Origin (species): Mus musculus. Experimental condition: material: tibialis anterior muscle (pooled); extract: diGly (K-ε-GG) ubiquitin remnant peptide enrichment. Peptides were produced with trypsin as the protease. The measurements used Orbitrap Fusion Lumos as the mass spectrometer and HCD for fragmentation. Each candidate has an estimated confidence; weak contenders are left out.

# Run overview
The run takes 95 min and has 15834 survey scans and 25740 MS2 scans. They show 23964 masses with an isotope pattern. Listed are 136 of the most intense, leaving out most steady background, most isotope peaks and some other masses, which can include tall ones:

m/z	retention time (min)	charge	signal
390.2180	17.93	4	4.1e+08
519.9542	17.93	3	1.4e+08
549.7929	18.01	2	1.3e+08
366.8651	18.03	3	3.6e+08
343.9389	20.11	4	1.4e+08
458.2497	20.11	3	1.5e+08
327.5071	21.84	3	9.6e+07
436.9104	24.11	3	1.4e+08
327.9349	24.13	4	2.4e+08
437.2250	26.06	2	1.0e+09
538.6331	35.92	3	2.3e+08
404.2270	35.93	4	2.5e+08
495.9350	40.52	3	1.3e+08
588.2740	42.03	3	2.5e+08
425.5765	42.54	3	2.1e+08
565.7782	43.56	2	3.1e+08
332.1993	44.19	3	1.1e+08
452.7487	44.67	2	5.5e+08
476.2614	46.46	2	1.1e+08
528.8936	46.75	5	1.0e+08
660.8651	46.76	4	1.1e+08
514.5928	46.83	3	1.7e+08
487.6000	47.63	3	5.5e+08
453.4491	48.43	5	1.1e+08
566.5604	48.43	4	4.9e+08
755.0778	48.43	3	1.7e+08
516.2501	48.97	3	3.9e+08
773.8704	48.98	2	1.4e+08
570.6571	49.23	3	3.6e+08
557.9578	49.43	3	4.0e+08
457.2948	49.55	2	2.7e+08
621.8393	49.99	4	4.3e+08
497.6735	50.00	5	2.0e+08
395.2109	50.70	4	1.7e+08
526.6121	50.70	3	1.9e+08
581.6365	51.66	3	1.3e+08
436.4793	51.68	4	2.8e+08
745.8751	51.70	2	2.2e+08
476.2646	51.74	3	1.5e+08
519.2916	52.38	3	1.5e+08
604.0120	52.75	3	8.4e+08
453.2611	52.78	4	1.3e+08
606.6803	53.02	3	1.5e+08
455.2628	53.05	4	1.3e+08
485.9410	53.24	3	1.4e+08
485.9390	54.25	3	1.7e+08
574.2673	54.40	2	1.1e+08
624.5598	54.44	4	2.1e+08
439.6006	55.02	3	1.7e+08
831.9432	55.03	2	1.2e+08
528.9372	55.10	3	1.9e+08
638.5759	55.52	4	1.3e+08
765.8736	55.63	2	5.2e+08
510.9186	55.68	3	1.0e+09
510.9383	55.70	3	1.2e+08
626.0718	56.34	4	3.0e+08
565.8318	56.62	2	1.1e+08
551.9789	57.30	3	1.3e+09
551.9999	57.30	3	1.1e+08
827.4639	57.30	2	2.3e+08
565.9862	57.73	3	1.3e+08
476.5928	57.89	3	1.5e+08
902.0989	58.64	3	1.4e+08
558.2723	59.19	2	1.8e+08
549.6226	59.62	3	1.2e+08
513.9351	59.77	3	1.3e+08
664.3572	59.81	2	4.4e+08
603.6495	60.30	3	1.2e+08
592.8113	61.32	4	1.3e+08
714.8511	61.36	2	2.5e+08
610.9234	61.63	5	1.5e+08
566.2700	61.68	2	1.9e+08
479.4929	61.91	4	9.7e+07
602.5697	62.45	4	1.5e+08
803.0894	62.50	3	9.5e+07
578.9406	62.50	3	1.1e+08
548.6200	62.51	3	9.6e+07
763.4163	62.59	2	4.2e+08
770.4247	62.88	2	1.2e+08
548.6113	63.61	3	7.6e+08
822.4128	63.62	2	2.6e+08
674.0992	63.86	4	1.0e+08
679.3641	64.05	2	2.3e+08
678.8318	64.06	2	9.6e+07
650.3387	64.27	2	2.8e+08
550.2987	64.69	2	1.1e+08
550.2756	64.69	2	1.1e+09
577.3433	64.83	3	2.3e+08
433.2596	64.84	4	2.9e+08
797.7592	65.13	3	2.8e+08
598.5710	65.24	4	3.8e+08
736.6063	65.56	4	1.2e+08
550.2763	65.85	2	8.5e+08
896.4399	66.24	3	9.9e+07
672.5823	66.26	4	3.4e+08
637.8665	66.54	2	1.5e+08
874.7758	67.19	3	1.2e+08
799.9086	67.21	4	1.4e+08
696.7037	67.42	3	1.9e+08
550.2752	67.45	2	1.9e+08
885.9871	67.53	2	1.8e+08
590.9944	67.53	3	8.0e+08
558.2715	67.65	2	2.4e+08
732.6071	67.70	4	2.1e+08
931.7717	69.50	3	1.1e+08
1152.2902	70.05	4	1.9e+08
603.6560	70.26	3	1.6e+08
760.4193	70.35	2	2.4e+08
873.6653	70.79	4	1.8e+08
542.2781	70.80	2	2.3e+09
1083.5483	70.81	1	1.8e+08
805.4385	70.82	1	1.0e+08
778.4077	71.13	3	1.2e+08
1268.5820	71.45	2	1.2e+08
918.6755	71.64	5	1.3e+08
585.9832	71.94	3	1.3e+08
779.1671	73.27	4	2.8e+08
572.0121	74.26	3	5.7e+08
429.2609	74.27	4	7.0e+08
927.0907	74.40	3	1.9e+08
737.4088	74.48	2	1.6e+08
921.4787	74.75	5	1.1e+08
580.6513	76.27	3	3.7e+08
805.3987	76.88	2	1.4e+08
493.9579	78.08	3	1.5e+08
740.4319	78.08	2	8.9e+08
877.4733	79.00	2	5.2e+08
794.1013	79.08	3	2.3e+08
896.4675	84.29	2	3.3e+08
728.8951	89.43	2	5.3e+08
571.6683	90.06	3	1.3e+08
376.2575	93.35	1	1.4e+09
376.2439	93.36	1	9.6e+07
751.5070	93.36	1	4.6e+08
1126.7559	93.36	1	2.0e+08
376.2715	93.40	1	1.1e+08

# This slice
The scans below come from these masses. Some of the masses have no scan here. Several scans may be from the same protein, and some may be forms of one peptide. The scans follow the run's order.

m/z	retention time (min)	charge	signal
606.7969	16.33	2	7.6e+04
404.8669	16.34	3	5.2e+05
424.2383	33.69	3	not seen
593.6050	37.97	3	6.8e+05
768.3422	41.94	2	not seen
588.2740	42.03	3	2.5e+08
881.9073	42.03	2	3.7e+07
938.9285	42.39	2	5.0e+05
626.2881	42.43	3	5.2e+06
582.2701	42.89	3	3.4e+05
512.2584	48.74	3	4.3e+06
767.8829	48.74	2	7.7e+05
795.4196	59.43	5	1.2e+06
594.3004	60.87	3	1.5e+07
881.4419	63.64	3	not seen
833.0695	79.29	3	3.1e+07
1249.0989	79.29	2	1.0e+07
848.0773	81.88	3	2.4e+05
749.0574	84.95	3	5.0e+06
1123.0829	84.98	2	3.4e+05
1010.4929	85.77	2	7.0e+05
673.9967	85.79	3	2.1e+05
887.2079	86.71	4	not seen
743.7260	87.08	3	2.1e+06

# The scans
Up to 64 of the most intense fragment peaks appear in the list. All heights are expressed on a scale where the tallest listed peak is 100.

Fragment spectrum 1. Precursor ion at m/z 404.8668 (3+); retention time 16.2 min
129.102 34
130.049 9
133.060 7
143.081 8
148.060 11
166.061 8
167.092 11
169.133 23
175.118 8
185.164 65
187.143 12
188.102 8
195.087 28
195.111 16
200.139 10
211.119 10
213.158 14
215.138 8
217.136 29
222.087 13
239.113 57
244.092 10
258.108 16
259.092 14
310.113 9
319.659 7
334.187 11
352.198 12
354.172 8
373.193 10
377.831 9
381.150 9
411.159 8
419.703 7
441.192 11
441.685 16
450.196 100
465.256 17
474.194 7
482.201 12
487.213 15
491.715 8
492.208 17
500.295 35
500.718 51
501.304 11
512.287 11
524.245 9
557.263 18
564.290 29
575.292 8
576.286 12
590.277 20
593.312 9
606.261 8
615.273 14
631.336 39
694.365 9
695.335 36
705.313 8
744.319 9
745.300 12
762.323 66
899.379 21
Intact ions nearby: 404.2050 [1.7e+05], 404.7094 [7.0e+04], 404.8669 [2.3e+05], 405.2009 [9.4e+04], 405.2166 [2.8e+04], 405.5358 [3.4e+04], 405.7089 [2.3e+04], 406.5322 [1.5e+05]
Identified fragments: 148.060: y1; 590.277: y5; 705.313: y6; 762.323: y7; 899.379: y8; 450.196: y8 2+; 500.718: y9 2+; 557.263: y10 2+; 213.158: b2; 694.365: b7; 130.049: y1-H2O; 258.108: y2-H2O; 259.092: y2-NH3; 744.319: y7-H2O; 745.300: y7-NH3; 441.192: y8-H2O 2+; 441.685: y8-NH3 2+; 491.715: y9-H2O 2+; 492.208: y9-NH3 2+; 217.136: b4-H2O 2+; 185.164: a2; 167.092: int(HG-CO); 187.143: int(IT-CO); 195.087: int(HG); 200.139: int(AK); 211.119: int(TH-CO); 215.138: int(IT); 239.113: int(TH); 244.092: int(DQ); 310.113: int(HGD); 334.187: int(ITH-H2O); 352.198: int(ITH); 381.150: int(HGDA); 411.159: int(THGD)
Candidate sequences:
- VITHGDAKDQE: 0.99

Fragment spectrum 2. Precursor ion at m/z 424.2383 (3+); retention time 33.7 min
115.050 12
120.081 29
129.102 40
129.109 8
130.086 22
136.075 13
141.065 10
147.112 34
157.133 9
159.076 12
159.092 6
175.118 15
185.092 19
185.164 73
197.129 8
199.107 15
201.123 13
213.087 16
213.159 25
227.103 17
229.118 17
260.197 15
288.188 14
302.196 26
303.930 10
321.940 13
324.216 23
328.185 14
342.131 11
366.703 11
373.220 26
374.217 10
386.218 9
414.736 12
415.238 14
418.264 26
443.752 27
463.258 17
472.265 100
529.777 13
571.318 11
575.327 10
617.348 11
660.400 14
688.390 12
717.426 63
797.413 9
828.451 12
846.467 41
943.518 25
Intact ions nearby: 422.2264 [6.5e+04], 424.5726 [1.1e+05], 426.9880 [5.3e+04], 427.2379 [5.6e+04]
Identified fragments: 147.112: y1; 260.197: y2; 418.264: y4; 660.400: y5; 717.426: y6; 846.467: y7; 943.518: y8; 472.265: y8 2+; 529.777: y9 2+; 213.159: b2; 328.185: b3; 129.102: y1-H2O; 130.086: y1-NH3; 201.123: y4-NH3 2+; 828.451: y7-H2O; 414.736: y7-H2O 2+; 463.258: y8-H2O 2+; 185.164: a2; 141.065: int(GT-H2O); 159.076: int(GT); 185.092: int(DP-CO); 199.107: int(PE-CO); 213.087: int(DP); 227.103: int(PE); 229.118: int(LD); 342.131: int(DPE)
Candidate sequences:
- VLDPEGK(gg)GTIK: 0.99

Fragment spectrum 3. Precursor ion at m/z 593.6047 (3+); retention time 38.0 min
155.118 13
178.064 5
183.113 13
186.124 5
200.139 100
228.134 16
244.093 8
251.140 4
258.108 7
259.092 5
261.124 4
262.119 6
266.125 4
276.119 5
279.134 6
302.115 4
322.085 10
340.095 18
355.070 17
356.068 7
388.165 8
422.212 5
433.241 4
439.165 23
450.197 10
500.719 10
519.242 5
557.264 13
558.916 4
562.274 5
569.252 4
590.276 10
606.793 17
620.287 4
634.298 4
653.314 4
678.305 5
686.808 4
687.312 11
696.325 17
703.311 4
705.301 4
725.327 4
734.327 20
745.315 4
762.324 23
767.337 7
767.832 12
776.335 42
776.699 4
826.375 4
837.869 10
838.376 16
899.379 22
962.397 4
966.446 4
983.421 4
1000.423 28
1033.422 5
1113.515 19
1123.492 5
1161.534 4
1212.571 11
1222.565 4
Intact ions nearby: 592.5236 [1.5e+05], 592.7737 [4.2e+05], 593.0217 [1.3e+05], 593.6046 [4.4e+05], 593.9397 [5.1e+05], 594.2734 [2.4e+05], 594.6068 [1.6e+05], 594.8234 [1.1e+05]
Identified fragments: none
Candidate sequences: not identified

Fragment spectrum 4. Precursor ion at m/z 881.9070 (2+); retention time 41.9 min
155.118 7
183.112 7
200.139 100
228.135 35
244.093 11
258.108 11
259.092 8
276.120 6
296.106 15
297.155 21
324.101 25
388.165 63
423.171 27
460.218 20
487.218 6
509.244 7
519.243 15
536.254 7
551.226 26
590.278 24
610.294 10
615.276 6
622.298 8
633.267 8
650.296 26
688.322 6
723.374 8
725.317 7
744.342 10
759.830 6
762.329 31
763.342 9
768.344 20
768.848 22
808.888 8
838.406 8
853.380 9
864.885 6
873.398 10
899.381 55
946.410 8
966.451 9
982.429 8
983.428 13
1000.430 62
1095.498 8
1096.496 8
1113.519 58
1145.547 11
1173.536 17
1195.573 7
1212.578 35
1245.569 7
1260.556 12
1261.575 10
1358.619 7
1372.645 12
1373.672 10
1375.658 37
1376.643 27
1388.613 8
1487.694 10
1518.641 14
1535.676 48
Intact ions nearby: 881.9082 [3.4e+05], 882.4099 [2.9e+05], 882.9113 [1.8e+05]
Against scan 1, this peptide measures about 550.22 Da heavier. The peaks in common include scan 1's y5, y7 and y8.
Identified fragments: 276.120: y2; 519.243: y4; 590.278: y5; 762.329: y7; 899.381: y8; 1000.430: y9; 1113.519: y10; 1212.578: y11; 1375.658: y12; 688.322: y12 2+; 1535.676: y13; 768.344: y13 2+; 228.135: b2; 388.165: b3; 551.226: b4; 650.296: b5; 1173.536: b10; 1372.645: b12; 1487.694: b13; 744.342: b13 2+; 258.108: y2-H2O; 259.092: y2-NH3; 982.429: y9-H2O; 1095.498: y10-H2O; 1096.496: y10-NH3; 1195.573: y11-NH3; 1358.619: y12-NH3; 1518.641: y13-NH3; 759.830: y13-NH3 2+; 633.267: b5-NH3; 200.139: a2; 622.298: a5; 1145.547: a10; 873.398: precursor-NH3 2+; 244.093: int(DQ); 296.106: int(C(cam)Y-CO); 324.101: int(C(cam)Y); 423.171: int(C(cam)YV); 536.254: int(IC(cam)YV); 768.848: y13 2+ isotope
Candidate sequences:
- NIC(cam)YVITHGDAKDQE: 0.99

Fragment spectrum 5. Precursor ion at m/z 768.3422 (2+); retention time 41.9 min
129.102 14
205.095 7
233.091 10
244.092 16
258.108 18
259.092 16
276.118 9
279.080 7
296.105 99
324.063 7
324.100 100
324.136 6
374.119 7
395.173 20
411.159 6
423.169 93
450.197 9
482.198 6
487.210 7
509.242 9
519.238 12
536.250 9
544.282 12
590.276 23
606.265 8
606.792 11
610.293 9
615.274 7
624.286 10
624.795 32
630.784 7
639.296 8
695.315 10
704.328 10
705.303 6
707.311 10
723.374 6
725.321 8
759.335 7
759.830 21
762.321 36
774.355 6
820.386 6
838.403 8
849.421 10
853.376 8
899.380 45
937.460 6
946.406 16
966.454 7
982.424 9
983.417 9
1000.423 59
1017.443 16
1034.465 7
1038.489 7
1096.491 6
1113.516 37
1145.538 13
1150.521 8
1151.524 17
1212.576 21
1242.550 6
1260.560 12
Compared with scan 4, this peptide measures about 227.13 Da lighter. Shared peaks include that scan's y2, y4, y5, y7, y8, y9, y10 and y11. Shifted by that mass: that scan's b4 to 324.100 (b2 here), b5 to 423.169 (b3 here), b10 to 946.406 (b8 here), b12 to 1145.538 (b10 here), b13 to 1260.560 (b11 here).
Identified fragments: 276.118: y2; 519.238: y4; 590.276: y5; 705.303: y6; 762.321: y7; 899.380: y8; 450.197: y8 2+; 1000.423: y9; 1113.516: y10; 1212.576: y11; 606.792: y11 2+; 324.100: b2; 423.169: b3; 536.250: b4; 774.355: b6; 946.406: b8; 1017.443: b9; 1145.538: b10; 1260.560: b11; 630.784: b11 2+; 258.108: y2-H2O; 259.092: y2-NH3; 374.119: y3-NH3; 982.424: y9-H2O; 983.417: y9-NH3; 1096.491: y10-NH3; 1242.550: b11-H2O; 296.105: a2; 395.173: a3; 759.335: precursor-H2O 2+; 759.830: precursor-NH3 2+; 244.092: int(DQ); 411.159: int(THGD)
Candidate sequences:
- C(cam)YVITHGDAKDQE: 0.99

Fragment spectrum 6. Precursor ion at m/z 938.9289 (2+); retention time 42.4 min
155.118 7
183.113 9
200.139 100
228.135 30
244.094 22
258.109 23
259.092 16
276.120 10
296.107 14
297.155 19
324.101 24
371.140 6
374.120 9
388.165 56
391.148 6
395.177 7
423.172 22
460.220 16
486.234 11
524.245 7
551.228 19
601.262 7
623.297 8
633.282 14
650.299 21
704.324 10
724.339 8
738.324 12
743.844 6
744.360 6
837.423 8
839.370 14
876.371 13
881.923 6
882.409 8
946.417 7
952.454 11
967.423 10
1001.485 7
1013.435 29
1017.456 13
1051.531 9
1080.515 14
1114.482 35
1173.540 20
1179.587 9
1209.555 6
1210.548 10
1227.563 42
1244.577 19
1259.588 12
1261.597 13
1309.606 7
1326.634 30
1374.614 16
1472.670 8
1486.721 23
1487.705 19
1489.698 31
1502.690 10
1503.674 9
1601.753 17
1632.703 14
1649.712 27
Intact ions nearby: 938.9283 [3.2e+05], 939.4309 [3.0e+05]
Against scan 4, this peptide measures about 114.04 Da heavier. The peaks in common include scan 4's b2, b3, b4, b5, b10 and y2. Moved by the same mass: that scan's b12 to 1486.721, b13 to 1601.753, y4 to 633.282, y5 to 704.324, y7 to 876.371.
Identified fragments: 276.120: y2; 391.148: y3; 633.282: y4; 704.324: y5; 876.371: y7; 1013.435: y8; 1114.482: y9; 1227.563: y10; 1326.634: y11; 1489.698: y12; 1649.712: y13; 228.135: b2; 388.165: b3; 551.228: b4; 650.299: b5; 1001.485: b8; 1173.540: b10; 1244.577: b11; 1486.721: b12; 1601.753: b13; 258.109: y2-H2O; 259.092: y2-NH3; 374.120: y3-NH3; 1209.555: y10-H2O; 1210.548: y10-NH3; 1309.606: y11-NH3; 1472.670: y12-NH3; 1632.703: y13-NH3; 371.140: b3-NH3; 200.139: a2; 244.094: int(DQ); 296.107: int(C(cam)Y-CO); 324.101: int(C(cam)Y); 423.172: int(C(cam)YV); 486.234: int(K(gg)DQ)
Candidate sequences:
- NIC(cam)YVITHGDAK(gg)DQE: 0.99

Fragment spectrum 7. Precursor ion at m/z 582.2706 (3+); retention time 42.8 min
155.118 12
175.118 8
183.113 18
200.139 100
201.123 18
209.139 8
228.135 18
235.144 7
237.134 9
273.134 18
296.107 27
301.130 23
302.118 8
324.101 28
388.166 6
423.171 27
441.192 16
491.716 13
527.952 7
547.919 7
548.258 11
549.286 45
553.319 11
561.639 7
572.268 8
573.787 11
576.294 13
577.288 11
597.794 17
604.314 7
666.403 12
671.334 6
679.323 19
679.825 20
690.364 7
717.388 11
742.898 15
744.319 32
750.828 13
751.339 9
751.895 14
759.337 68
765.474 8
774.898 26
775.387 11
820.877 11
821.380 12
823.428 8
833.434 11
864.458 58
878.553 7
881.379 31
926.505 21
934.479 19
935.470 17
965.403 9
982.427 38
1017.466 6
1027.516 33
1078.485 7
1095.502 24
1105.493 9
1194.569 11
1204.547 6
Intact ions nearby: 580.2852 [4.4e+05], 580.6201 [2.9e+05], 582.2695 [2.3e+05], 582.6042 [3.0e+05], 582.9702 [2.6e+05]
Compared with scan 4, this peptide measures about 18.01 Da lighter. Shared peaks include scan 4's b2 and b3. Moved by the same mass: scan 4's y5 to 572.268, y7 to 744.319, y8 to 881.379, y9 to 982.427, y10 to 1095.502.
Identified fragments: 572.268: y5; 744.319: y7; 881.379: y8; 441.192: y8 2+; 982.427: y9; 491.716: y9 2+; 1095.502: y10; 548.258: y10 2+; 1194.569: y11; 597.794: y11 2+; 679.323: y12 2+; 759.337: y13 2+; 228.135: b2; 388.166: b3; 965.403: y9-NH3; 1078.485: y10-NH3; 750.828: y13-NH3 2+; 200.139: a2; 423.171: int(C(cam)YV); 679.825: y12 2+ isotope
Candidate sequences:
- NIC(cam)YVITHGDAKD(-h2o)QE: 0.55
- NIC(cam)YVITHGDAKDQE(-h2o): 0.20
- NIC(cam)YVITHGD(-h2o)AKDQE: 0.15
Same sequence; the site is what is uncertain.

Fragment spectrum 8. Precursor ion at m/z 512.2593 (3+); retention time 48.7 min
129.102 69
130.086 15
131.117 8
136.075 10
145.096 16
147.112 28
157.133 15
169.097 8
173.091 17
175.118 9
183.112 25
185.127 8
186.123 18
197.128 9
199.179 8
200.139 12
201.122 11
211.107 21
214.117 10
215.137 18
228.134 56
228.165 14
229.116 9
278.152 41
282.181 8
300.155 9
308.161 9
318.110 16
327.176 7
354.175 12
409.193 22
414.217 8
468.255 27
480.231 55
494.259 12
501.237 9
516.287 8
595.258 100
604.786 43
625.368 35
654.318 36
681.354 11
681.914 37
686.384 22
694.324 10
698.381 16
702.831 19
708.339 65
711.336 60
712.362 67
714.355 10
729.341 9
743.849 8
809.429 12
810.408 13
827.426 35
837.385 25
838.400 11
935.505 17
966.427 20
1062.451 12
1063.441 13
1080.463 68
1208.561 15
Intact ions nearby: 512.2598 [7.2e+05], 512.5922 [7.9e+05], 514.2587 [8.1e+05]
Identified fragments: 147.112: y1; 278.152: y2; 409.193: y3; 480.231: y4; 595.258: y5; 708.339: y6; 837.385: y7; 966.427: y8; 1080.463: y9; 1208.561: y10; 604.786: y10 2+; 654.318: y11 2+; 711.336: y12 2+; 228.134: b2; 698.381: b6; 827.426: b7; 414.217: b7 2+; 129.102: y1-H2O; 130.086: y1-NH3; 1062.451: y9-H2O; 1063.441: y9-NH3; 702.831: y12-NH3 2+; 211.107: b2-NH3; 681.354: b6-NH3; 810.408: b7-NH3; 200.139: a2; 186.123: int(NV-CO); 201.122: int(LD-CO); 214.117: int(NV); 229.116: int(LD); 300.155: int(LDA); 318.110: int(DAM)
Candidate sequences:
- LNVKNEELDAMMK: 0.99

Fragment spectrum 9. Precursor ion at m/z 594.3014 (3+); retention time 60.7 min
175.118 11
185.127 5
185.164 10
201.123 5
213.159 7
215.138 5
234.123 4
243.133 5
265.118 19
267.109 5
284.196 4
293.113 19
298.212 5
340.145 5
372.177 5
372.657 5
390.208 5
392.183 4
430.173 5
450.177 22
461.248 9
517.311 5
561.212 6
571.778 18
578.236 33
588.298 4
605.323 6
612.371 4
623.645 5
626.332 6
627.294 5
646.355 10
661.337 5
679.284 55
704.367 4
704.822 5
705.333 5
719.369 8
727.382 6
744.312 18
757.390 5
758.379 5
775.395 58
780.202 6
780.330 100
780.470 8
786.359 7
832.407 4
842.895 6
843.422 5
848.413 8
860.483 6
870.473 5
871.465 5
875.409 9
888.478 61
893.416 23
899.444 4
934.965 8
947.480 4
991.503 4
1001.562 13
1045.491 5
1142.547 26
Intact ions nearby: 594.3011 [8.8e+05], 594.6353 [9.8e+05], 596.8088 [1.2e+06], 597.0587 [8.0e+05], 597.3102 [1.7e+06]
Identified fragments: 175.118: y1; 450.177: y3; 578.236: y4; 679.284: y5; 340.145: y5 2+; 780.330: y6; 893.416: y7; 517.311: b4; 646.355: b5; 775.395: b6; 888.478: b7; 1001.562: b8; 561.212: y4-NH3; 875.409: y7-H2O; 757.390: b6-H2O; 758.379: b6-NH3; 870.473: b7-H2O; 871.465: b7-NH3; 860.483: a7; 588.298: precursor-H2O 3+; 215.138: int(LT); 243.133: int(LE); 372.177: int(LEE)
Candidate sequences:
- KQFLEELLTTQC(cam)DR: 0.99
Probably co-isolated: YEVLALLYHEPPEDDKASQR, charge 4, m/z 594.05; its peaks: 293.113: b2; 390.208: y3; 392.183: b3; 461.248: y4; 704.367: y6; 1045.491: y9; 1142.547: y10

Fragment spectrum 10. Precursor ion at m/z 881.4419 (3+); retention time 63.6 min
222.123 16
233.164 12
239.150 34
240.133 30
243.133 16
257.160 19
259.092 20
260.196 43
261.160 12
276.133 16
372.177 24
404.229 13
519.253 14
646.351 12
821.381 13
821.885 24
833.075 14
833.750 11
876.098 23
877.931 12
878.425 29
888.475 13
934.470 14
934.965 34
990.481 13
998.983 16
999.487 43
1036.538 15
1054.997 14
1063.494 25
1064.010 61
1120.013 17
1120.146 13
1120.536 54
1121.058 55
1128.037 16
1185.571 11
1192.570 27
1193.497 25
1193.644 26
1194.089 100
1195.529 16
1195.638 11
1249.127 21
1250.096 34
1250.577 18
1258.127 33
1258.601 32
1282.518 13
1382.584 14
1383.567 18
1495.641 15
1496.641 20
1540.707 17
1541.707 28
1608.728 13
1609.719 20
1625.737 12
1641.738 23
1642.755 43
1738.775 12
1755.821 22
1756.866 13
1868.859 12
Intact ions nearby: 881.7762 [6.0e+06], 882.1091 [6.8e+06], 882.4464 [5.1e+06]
Against scan 9, the neutral mass is about 861.42 Da heavier. Shared peaks include scan 9's b5 and b7. Moved by the same mass: scan 9's y1 to 1036.538 (y8 here), y5 to 1540.707 (y12 here), y6 to 1641.738 (y13 here).
Identified fragments: 260.196: y2; 1036.538: y8; 1540.707: y12; 1641.738: y13; 821.381: y13 2+; 877.931: y14 2+; 934.470: y15 2+; 1063.494: y17 2+; 257.160: b2; 404.229: b3; 646.351: b5; 888.475: b7; 998.983: b16 2+; 1054.997: y17-NH3 2+; 239.150: b2-H2O; 240.133: b2-NH3; 990.481: b16-NH3 2+; 372.177: int(LEE); 821.885: y13 2+ isotope; 1541.707: y12 isotope; 1642.755: y13 isotope
Candidate sequences:
- KQFLEELLTTQC(cam)DRFSQEEIK: 0.99

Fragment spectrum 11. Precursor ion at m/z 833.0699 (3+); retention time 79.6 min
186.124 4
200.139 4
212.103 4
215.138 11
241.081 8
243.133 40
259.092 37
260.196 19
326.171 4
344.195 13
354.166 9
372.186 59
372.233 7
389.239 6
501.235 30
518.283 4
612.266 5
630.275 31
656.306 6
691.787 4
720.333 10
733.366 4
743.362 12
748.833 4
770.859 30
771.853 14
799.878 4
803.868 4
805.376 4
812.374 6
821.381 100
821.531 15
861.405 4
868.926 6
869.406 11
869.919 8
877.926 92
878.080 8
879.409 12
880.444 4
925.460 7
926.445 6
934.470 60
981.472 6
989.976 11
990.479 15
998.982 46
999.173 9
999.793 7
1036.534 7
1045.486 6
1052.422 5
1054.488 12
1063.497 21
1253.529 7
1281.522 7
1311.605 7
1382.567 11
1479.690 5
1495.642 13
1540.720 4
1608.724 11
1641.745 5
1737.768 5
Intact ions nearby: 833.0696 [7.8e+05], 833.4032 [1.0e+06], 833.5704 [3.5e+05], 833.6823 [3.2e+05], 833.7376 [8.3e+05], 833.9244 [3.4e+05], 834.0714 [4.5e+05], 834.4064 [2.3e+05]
Compared with scan 10, the neutral mass is about 145.12 Da lighter. Shared peaks include scan 10's y2, y8, y12, y13, y13 2+, y14 2+, y15 2+ and y17 2+. Shifted by that mass, divided by the ion's charge: scan 10's b5 to 501.235 (b4 here), b7 to 743.362 (b6 here), b16 2+ to 926.445 (b15 2+ here).
Identified fragments: 260.196: y2; 389.239: y3; 518.283: y4; 733.366: y6; 880.444: y7; 1036.534: y8; 1311.605: y10; 656.306: y10 2+; 720.333: y11 2+; 1540.720: y12; 770.859: y12 2+; 1641.745: y13; 821.381: y13 2+; 877.926: y14 2+; 934.470: y15 2+; 998.982: y16 2+; 1063.497: y17 2+; 372.186: b3; 501.235: b4; 630.275: b5; 743.362: b6; 926.445: b15 2+; 990.479: b16 2+; 812.374: y13-H2O 2+; 868.926: y14-H2O 2+; 869.406: y14-NH3 2+; 925.460: y15-H2O 2+; 989.976: y16-H2O 2+; 1054.488: y17-H2O 2+; 612.266: b5-H2O; 981.472: b16-H2O 2+; 344.195: a3; 215.138: int(LT); 241.081: int(EE-H2O); 243.133: int(LE); 259.092: int(EE)
Candidate sequences:
- (pyro)-QFLEELLTTQC(cam)DRFSQEEIK: 0.99

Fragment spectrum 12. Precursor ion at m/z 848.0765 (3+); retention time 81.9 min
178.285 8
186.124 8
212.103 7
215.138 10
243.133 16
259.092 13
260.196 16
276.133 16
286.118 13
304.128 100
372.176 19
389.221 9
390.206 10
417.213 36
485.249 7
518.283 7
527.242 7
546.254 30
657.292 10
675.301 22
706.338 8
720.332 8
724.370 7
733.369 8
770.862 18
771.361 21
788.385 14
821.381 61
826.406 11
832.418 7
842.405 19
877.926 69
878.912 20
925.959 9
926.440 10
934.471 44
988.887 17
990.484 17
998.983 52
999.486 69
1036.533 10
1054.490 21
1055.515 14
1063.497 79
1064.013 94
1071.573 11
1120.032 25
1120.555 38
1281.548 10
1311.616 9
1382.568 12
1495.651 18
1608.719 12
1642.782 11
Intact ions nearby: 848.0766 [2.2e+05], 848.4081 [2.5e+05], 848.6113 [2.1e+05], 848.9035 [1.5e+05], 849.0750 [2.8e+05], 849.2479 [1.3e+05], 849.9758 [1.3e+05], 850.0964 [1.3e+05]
Compared with scan 11, this peptide measures about 45.02 Da heavier. The peaks in common include that scan's y10, y11 2+, y12 2+, y13 2+, y14 2+, y15 2+, y16 2+ and y17 2+. Shifted by that mass: scan 11's b3 to 417.213, b4 to 546.254, b5 to 675.301, b6 to 788.385.
Identified fragments: 260.196: y2; 518.283: y4; 733.369: y6; 1036.533: y8; 1311.616: y10; 720.332: y11 2+; 770.862: y12 2+; 821.381: y13 2+; 877.926: y14 2+; 934.471: y15 2+; 998.983: y16 2+; 1063.497: y17 2+; 1120.032: y18 2+; 304.128: b2; 417.213: b3; 546.254: b4; 675.301: b5; 788.385: b6; 925.959: y15-NH3 2+; 990.484: y16-NH3 2+; 1054.490: y17-H2O 2+; 286.118: b2-H2O; 657.292: b5-H2O; 771.361: b6-NH3; 276.133: a2; 389.221: a3; 842.405: precursor-NH3 3+; 215.138: int(LT); 243.133: int(LE); 259.092: int(EE); 372.176: int(LEE); 999.486: y16 2+ isotope
Candidate sequences:
- (fo)-QFLEELLTTQC(cam)DRFSQEEIK: 0.90

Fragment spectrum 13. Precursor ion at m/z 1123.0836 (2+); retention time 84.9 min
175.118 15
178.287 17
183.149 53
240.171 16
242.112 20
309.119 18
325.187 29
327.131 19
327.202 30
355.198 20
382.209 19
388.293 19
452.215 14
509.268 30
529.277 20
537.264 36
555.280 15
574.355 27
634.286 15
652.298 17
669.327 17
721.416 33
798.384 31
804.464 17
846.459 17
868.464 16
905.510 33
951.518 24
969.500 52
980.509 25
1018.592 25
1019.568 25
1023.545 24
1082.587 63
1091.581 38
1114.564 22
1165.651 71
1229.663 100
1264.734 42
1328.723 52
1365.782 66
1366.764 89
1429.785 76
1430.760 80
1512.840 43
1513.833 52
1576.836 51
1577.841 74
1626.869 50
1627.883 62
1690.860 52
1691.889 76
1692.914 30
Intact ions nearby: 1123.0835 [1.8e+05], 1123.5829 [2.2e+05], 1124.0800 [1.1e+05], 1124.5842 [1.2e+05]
Identified fragments: 388.293: y3; 574.355: y5; 721.416: y6; 868.464: y7; 969.500: y8; 1082.587: y9; 1229.663: y10; 1328.723: y11; 1429.785: y12; 1576.836: y13; 1690.860: y14; 555.280: b6; 669.327: b7; 804.464: y7-CH4SO; 905.510: y8-CH4SO; 1018.592: y9-CH4SO; 1264.734: y11-CH4SO; 1365.782: y12-CH4SO; 1512.840: y13-CH4SO; 327.131: b4-H2O; 537.264: b6-H2O; 652.298: b7-NH3; 798.384: b8-H2O; 1114.564: precursor-NH3 2+; 242.112: int(SGP); 325.187: int(PIN); 355.198: int(SGPI); 382.209: int(GPIN); 1513.833: y13-CH4SO isotope; 1577.841: y13 isotope
Candidate sequences:
- EASGPINFTVFLTM(ox)FGEKLK: 0.99

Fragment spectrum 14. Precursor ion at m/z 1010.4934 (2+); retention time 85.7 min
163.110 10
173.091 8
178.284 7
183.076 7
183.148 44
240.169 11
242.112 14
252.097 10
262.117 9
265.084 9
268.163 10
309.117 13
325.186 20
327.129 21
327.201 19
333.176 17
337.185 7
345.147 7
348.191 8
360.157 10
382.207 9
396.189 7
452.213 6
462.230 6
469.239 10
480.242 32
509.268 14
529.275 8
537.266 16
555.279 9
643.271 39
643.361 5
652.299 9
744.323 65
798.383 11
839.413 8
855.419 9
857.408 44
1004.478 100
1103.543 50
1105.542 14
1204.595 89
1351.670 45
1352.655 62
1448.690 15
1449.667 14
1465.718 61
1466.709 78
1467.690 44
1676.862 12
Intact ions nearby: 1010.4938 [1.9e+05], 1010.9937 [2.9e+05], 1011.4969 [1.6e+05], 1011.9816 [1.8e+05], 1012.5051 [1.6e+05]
Relative to scan 13, this peptide measures about 225.18 Da lighter. The peaks in common include that scan's b6. Moved by the same mass: that scan's y7 to 643.271 (y5 here), y8 to 744.323 (y6 here), y9 to 857.408 (y7 here), y10 to 1004.478 (y8 here), y11 to 1103.543 (y9 here).
Identified fragments: 333.176: y3; 480.242: y4; 643.271: y5; 744.323: y6; 857.408: y7; 1004.478: y8; 1103.543: y9; 1204.595: y10; 1351.670: y11; 1465.718: y12; 345.147: b4; 555.279: b6; 462.230: y4-H2O; 839.413: y7-H2O; 1448.690: y12-NH3; 183.076: b2-H2O; 327.129: b4-H2O; 537.266: b6-H2O; 652.299: b7-NH3; 798.383: b8-H2O; 173.091: a2; 242.112: int(SGP); 262.117: int(NF); 265.084: int(TM(diox)); 325.186: int(PIN); 348.191: int(FTV); 382.207: int(GPIN); 1466.709: y12 isotope
Candidate sequences:
- EASGPINFTVFLTM(diox)FGEK: 0.90

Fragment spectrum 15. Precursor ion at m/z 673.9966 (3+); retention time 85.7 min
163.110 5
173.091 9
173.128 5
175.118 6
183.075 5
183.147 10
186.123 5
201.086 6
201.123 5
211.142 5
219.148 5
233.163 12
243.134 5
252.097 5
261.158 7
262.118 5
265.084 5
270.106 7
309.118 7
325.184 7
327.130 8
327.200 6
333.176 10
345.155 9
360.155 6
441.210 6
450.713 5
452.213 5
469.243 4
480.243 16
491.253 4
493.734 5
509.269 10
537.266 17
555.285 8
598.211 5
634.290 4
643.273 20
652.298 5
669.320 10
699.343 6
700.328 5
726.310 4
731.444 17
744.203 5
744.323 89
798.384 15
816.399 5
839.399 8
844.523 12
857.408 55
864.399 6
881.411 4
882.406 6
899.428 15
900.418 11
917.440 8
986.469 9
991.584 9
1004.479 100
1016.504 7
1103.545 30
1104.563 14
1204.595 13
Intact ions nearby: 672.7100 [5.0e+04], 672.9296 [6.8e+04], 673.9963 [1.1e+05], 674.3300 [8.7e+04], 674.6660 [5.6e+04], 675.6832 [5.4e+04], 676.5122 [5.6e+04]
The same neutral mass as scan 14, in a different charge state and at about the same time. Recurring here: scan 14's y3, y4, y5, y6, y7, y8, y9 and y10.
Identified fragments: 333.176: y3; 480.243: y4; 643.273: y5; 744.323: y6; 857.408: y7; 1004.479: y8; 1103.545: y9; 1204.595: y10; 201.086: b2; 555.285: b6; 669.320: b7; 816.399: b8; 917.440: b9; 1016.504: b10; 726.310: y6-H2O; 839.399: y7-H2O; 986.469: y8-H2O; 493.734: y8-H2O 2+; 183.075: b2-H2O; 270.106: b3-H2O; 327.130: b4-H2O; 537.266: b6-H2O; 652.298: b7-NH3; 798.384: b8-H2O; 899.428: b9-H2O; 900.418: b9-NH3; 173.091: a2; 173.128: int(TV-CO); 183.147: int(PI-CO); 201.123: int(TV); 211.142: int(PI); 233.163: int(FL-CO); 261.158: int(FL); 262.118: int(NF); 265.084: int(TM(diox)); 325.184: int(PIN)
Candidate sequences:
- EASGPINFTVFLTM(diox)FGEK: 0.90

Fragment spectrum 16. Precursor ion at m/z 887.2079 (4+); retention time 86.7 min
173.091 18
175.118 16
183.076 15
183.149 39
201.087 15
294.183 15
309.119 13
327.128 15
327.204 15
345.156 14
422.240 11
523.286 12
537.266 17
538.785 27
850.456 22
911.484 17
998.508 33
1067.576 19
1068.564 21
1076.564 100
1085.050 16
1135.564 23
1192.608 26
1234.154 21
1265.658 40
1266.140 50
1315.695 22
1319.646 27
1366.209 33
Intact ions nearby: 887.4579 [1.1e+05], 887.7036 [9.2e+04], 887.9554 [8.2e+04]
Identified fragments: 294.183: y2; 422.240: y4; 523.286: y5; 850.456: y8; 1076.564: y10; 538.785: y10 2+; 1319.646: y13; 1085.050: y20 2+; 1135.564: y21 2+; 1265.658: y23 2+; 201.087: b2; 183.076: b2-H2O; 327.128: b4-H2O; 537.266: b6-H2O; 998.508: b10-H2O; 173.091: a2
Candidate sequences:
- EASGPINFTVFLTM(ox)FGEKLKGADPEDVITGAFK: 0.90

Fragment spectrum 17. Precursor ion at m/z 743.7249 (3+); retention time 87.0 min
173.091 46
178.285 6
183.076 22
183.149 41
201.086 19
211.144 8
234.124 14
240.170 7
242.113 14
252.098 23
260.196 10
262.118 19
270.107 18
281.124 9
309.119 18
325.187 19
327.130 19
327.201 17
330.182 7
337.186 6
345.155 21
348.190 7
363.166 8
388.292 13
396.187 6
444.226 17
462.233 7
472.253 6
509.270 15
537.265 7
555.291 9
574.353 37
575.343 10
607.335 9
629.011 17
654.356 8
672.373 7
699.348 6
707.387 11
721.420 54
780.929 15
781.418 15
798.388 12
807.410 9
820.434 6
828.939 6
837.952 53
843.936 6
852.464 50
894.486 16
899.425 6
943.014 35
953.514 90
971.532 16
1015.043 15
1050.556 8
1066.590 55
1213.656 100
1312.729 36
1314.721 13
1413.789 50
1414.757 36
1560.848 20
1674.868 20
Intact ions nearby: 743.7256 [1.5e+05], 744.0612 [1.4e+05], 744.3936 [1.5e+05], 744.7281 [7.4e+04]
Relative to scan 13, the neutral mass is about 16.00 Da lighter. Shared peaks include that scan's y3, y5 and y6. Shifted by that mass: that scan's y7 to 852.464, y8 to 953.514, y9 to 1066.590, y10 to 1213.656, y11 to 1312.729.
Identified fragments: 260.196: y2; 388.292: y3; 574.353: y5; 721.420: y6; 852.464: y7; 953.514: y8; 1066.590: y9; 1213.656: y10; 607.335: y10 2+; 1312.729: y11; 1413.789: y12; 707.387: y12 2+; 1560.848: y13; 780.929: y13 2+; 1674.868: y14; 837.952: y14 2+; 894.486: y15 2+; 943.014: y16 2+; 971.532: y17 2+; 1015.043: y18 2+; 1050.556: y19 2+; 201.086: b2; 828.939: y14-H2O 2+; 183.076: b2-H2O; 270.107: b3-H2O; 327.130: b4-H2O; 537.265: b6-H2O; 798.388: b8-H2O; 899.425: b9-H2O; 173.091: a2; 183.149: int(PI-CO); 211.144: int(PI); 234.124: int(NF-CO); 242.113: int(SGP); 262.118: int(NF); 325.187: int(PIN); 330.182: int(FTV-H2O); 345.155: int(NFT-H2O); 348.190: int(FTV); 363.166: int(NFT); 462.233: int(NFTV); 472.253: int(PINF); 672.373: int(PINFTV)
Candidate sequences:
- EASGPINFTVFLTMFGEKLK: 0.99

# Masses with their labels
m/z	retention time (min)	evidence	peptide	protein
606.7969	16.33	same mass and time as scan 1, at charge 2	VITHGDAKDQE	Myl11
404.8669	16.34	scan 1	VITHGDAKDQE	Myl11
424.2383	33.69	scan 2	VLDPEGK(gg)GTIK	Myl11
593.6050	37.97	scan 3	unknown	-
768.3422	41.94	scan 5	C(cam)YVITHGDAKDQE	Myl11
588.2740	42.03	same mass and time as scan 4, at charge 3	NIC(cam)YVITHGDAKDQE	Myl11
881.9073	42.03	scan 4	NIC(cam)YVITHGDAKDQE	Myl11
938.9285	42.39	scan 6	NIC(cam)YVITHGDAK(gg)DQE	Myl11
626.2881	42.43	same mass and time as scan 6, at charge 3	NIC(cam)YVITHGDAK(gg)DQE	Myl11
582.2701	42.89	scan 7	NIC(cam)YVITHGDAKD(-h2o)QE (site uncertain)	Myl11
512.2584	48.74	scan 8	LNVKNEELDAMMK	Myl11
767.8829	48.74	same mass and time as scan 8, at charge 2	LNVKNEELDAMMK	Myl11
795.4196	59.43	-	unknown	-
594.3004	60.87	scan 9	KQFLEELLTTQC(cam)DR	Myl11
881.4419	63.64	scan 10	KQFLEELLTTQC(cam)DRFSQEEIK	Myl11
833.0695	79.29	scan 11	(pyro)-QFLEELLTTQC(cam)DRFSQEEIK	Myl11
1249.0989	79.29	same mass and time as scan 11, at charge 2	(pyro)-QFLEELLTTQC(cam)DRFSQEEIK	Myl11
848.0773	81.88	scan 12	(fo)-QFLEELLTTQC(cam)DRFSQEEIK	Myl11
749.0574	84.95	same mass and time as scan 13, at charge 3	EASGPINFTVFLTM(ox)FGEKLK	Myl11
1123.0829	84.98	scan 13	EASGPINFTVFLTM(ox)FGEKLK	Myl11
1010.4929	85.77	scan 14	EASGPINFTVFLTM(diox)FGEK	Myl11
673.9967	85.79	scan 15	EASGPINFTVFLTM(diox)FGEK	Myl11
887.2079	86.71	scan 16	EASGPINFTVFLTM(ox)FGEKLKGADPEDVITGAFK	Myl11
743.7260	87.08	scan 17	EASGPINFTVFLTMFGEKLK	Myl11

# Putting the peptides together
- Scans 1, 2, 4, 5, 6, 7, 8, 9, 10, 11, 12, 13, 14, 15, 16 and 17: 11 peptides of Myosin regulatory light chain 11 (Myl11, P97457). These scans cover residues 60-137 and 155-169 of its 169 residues.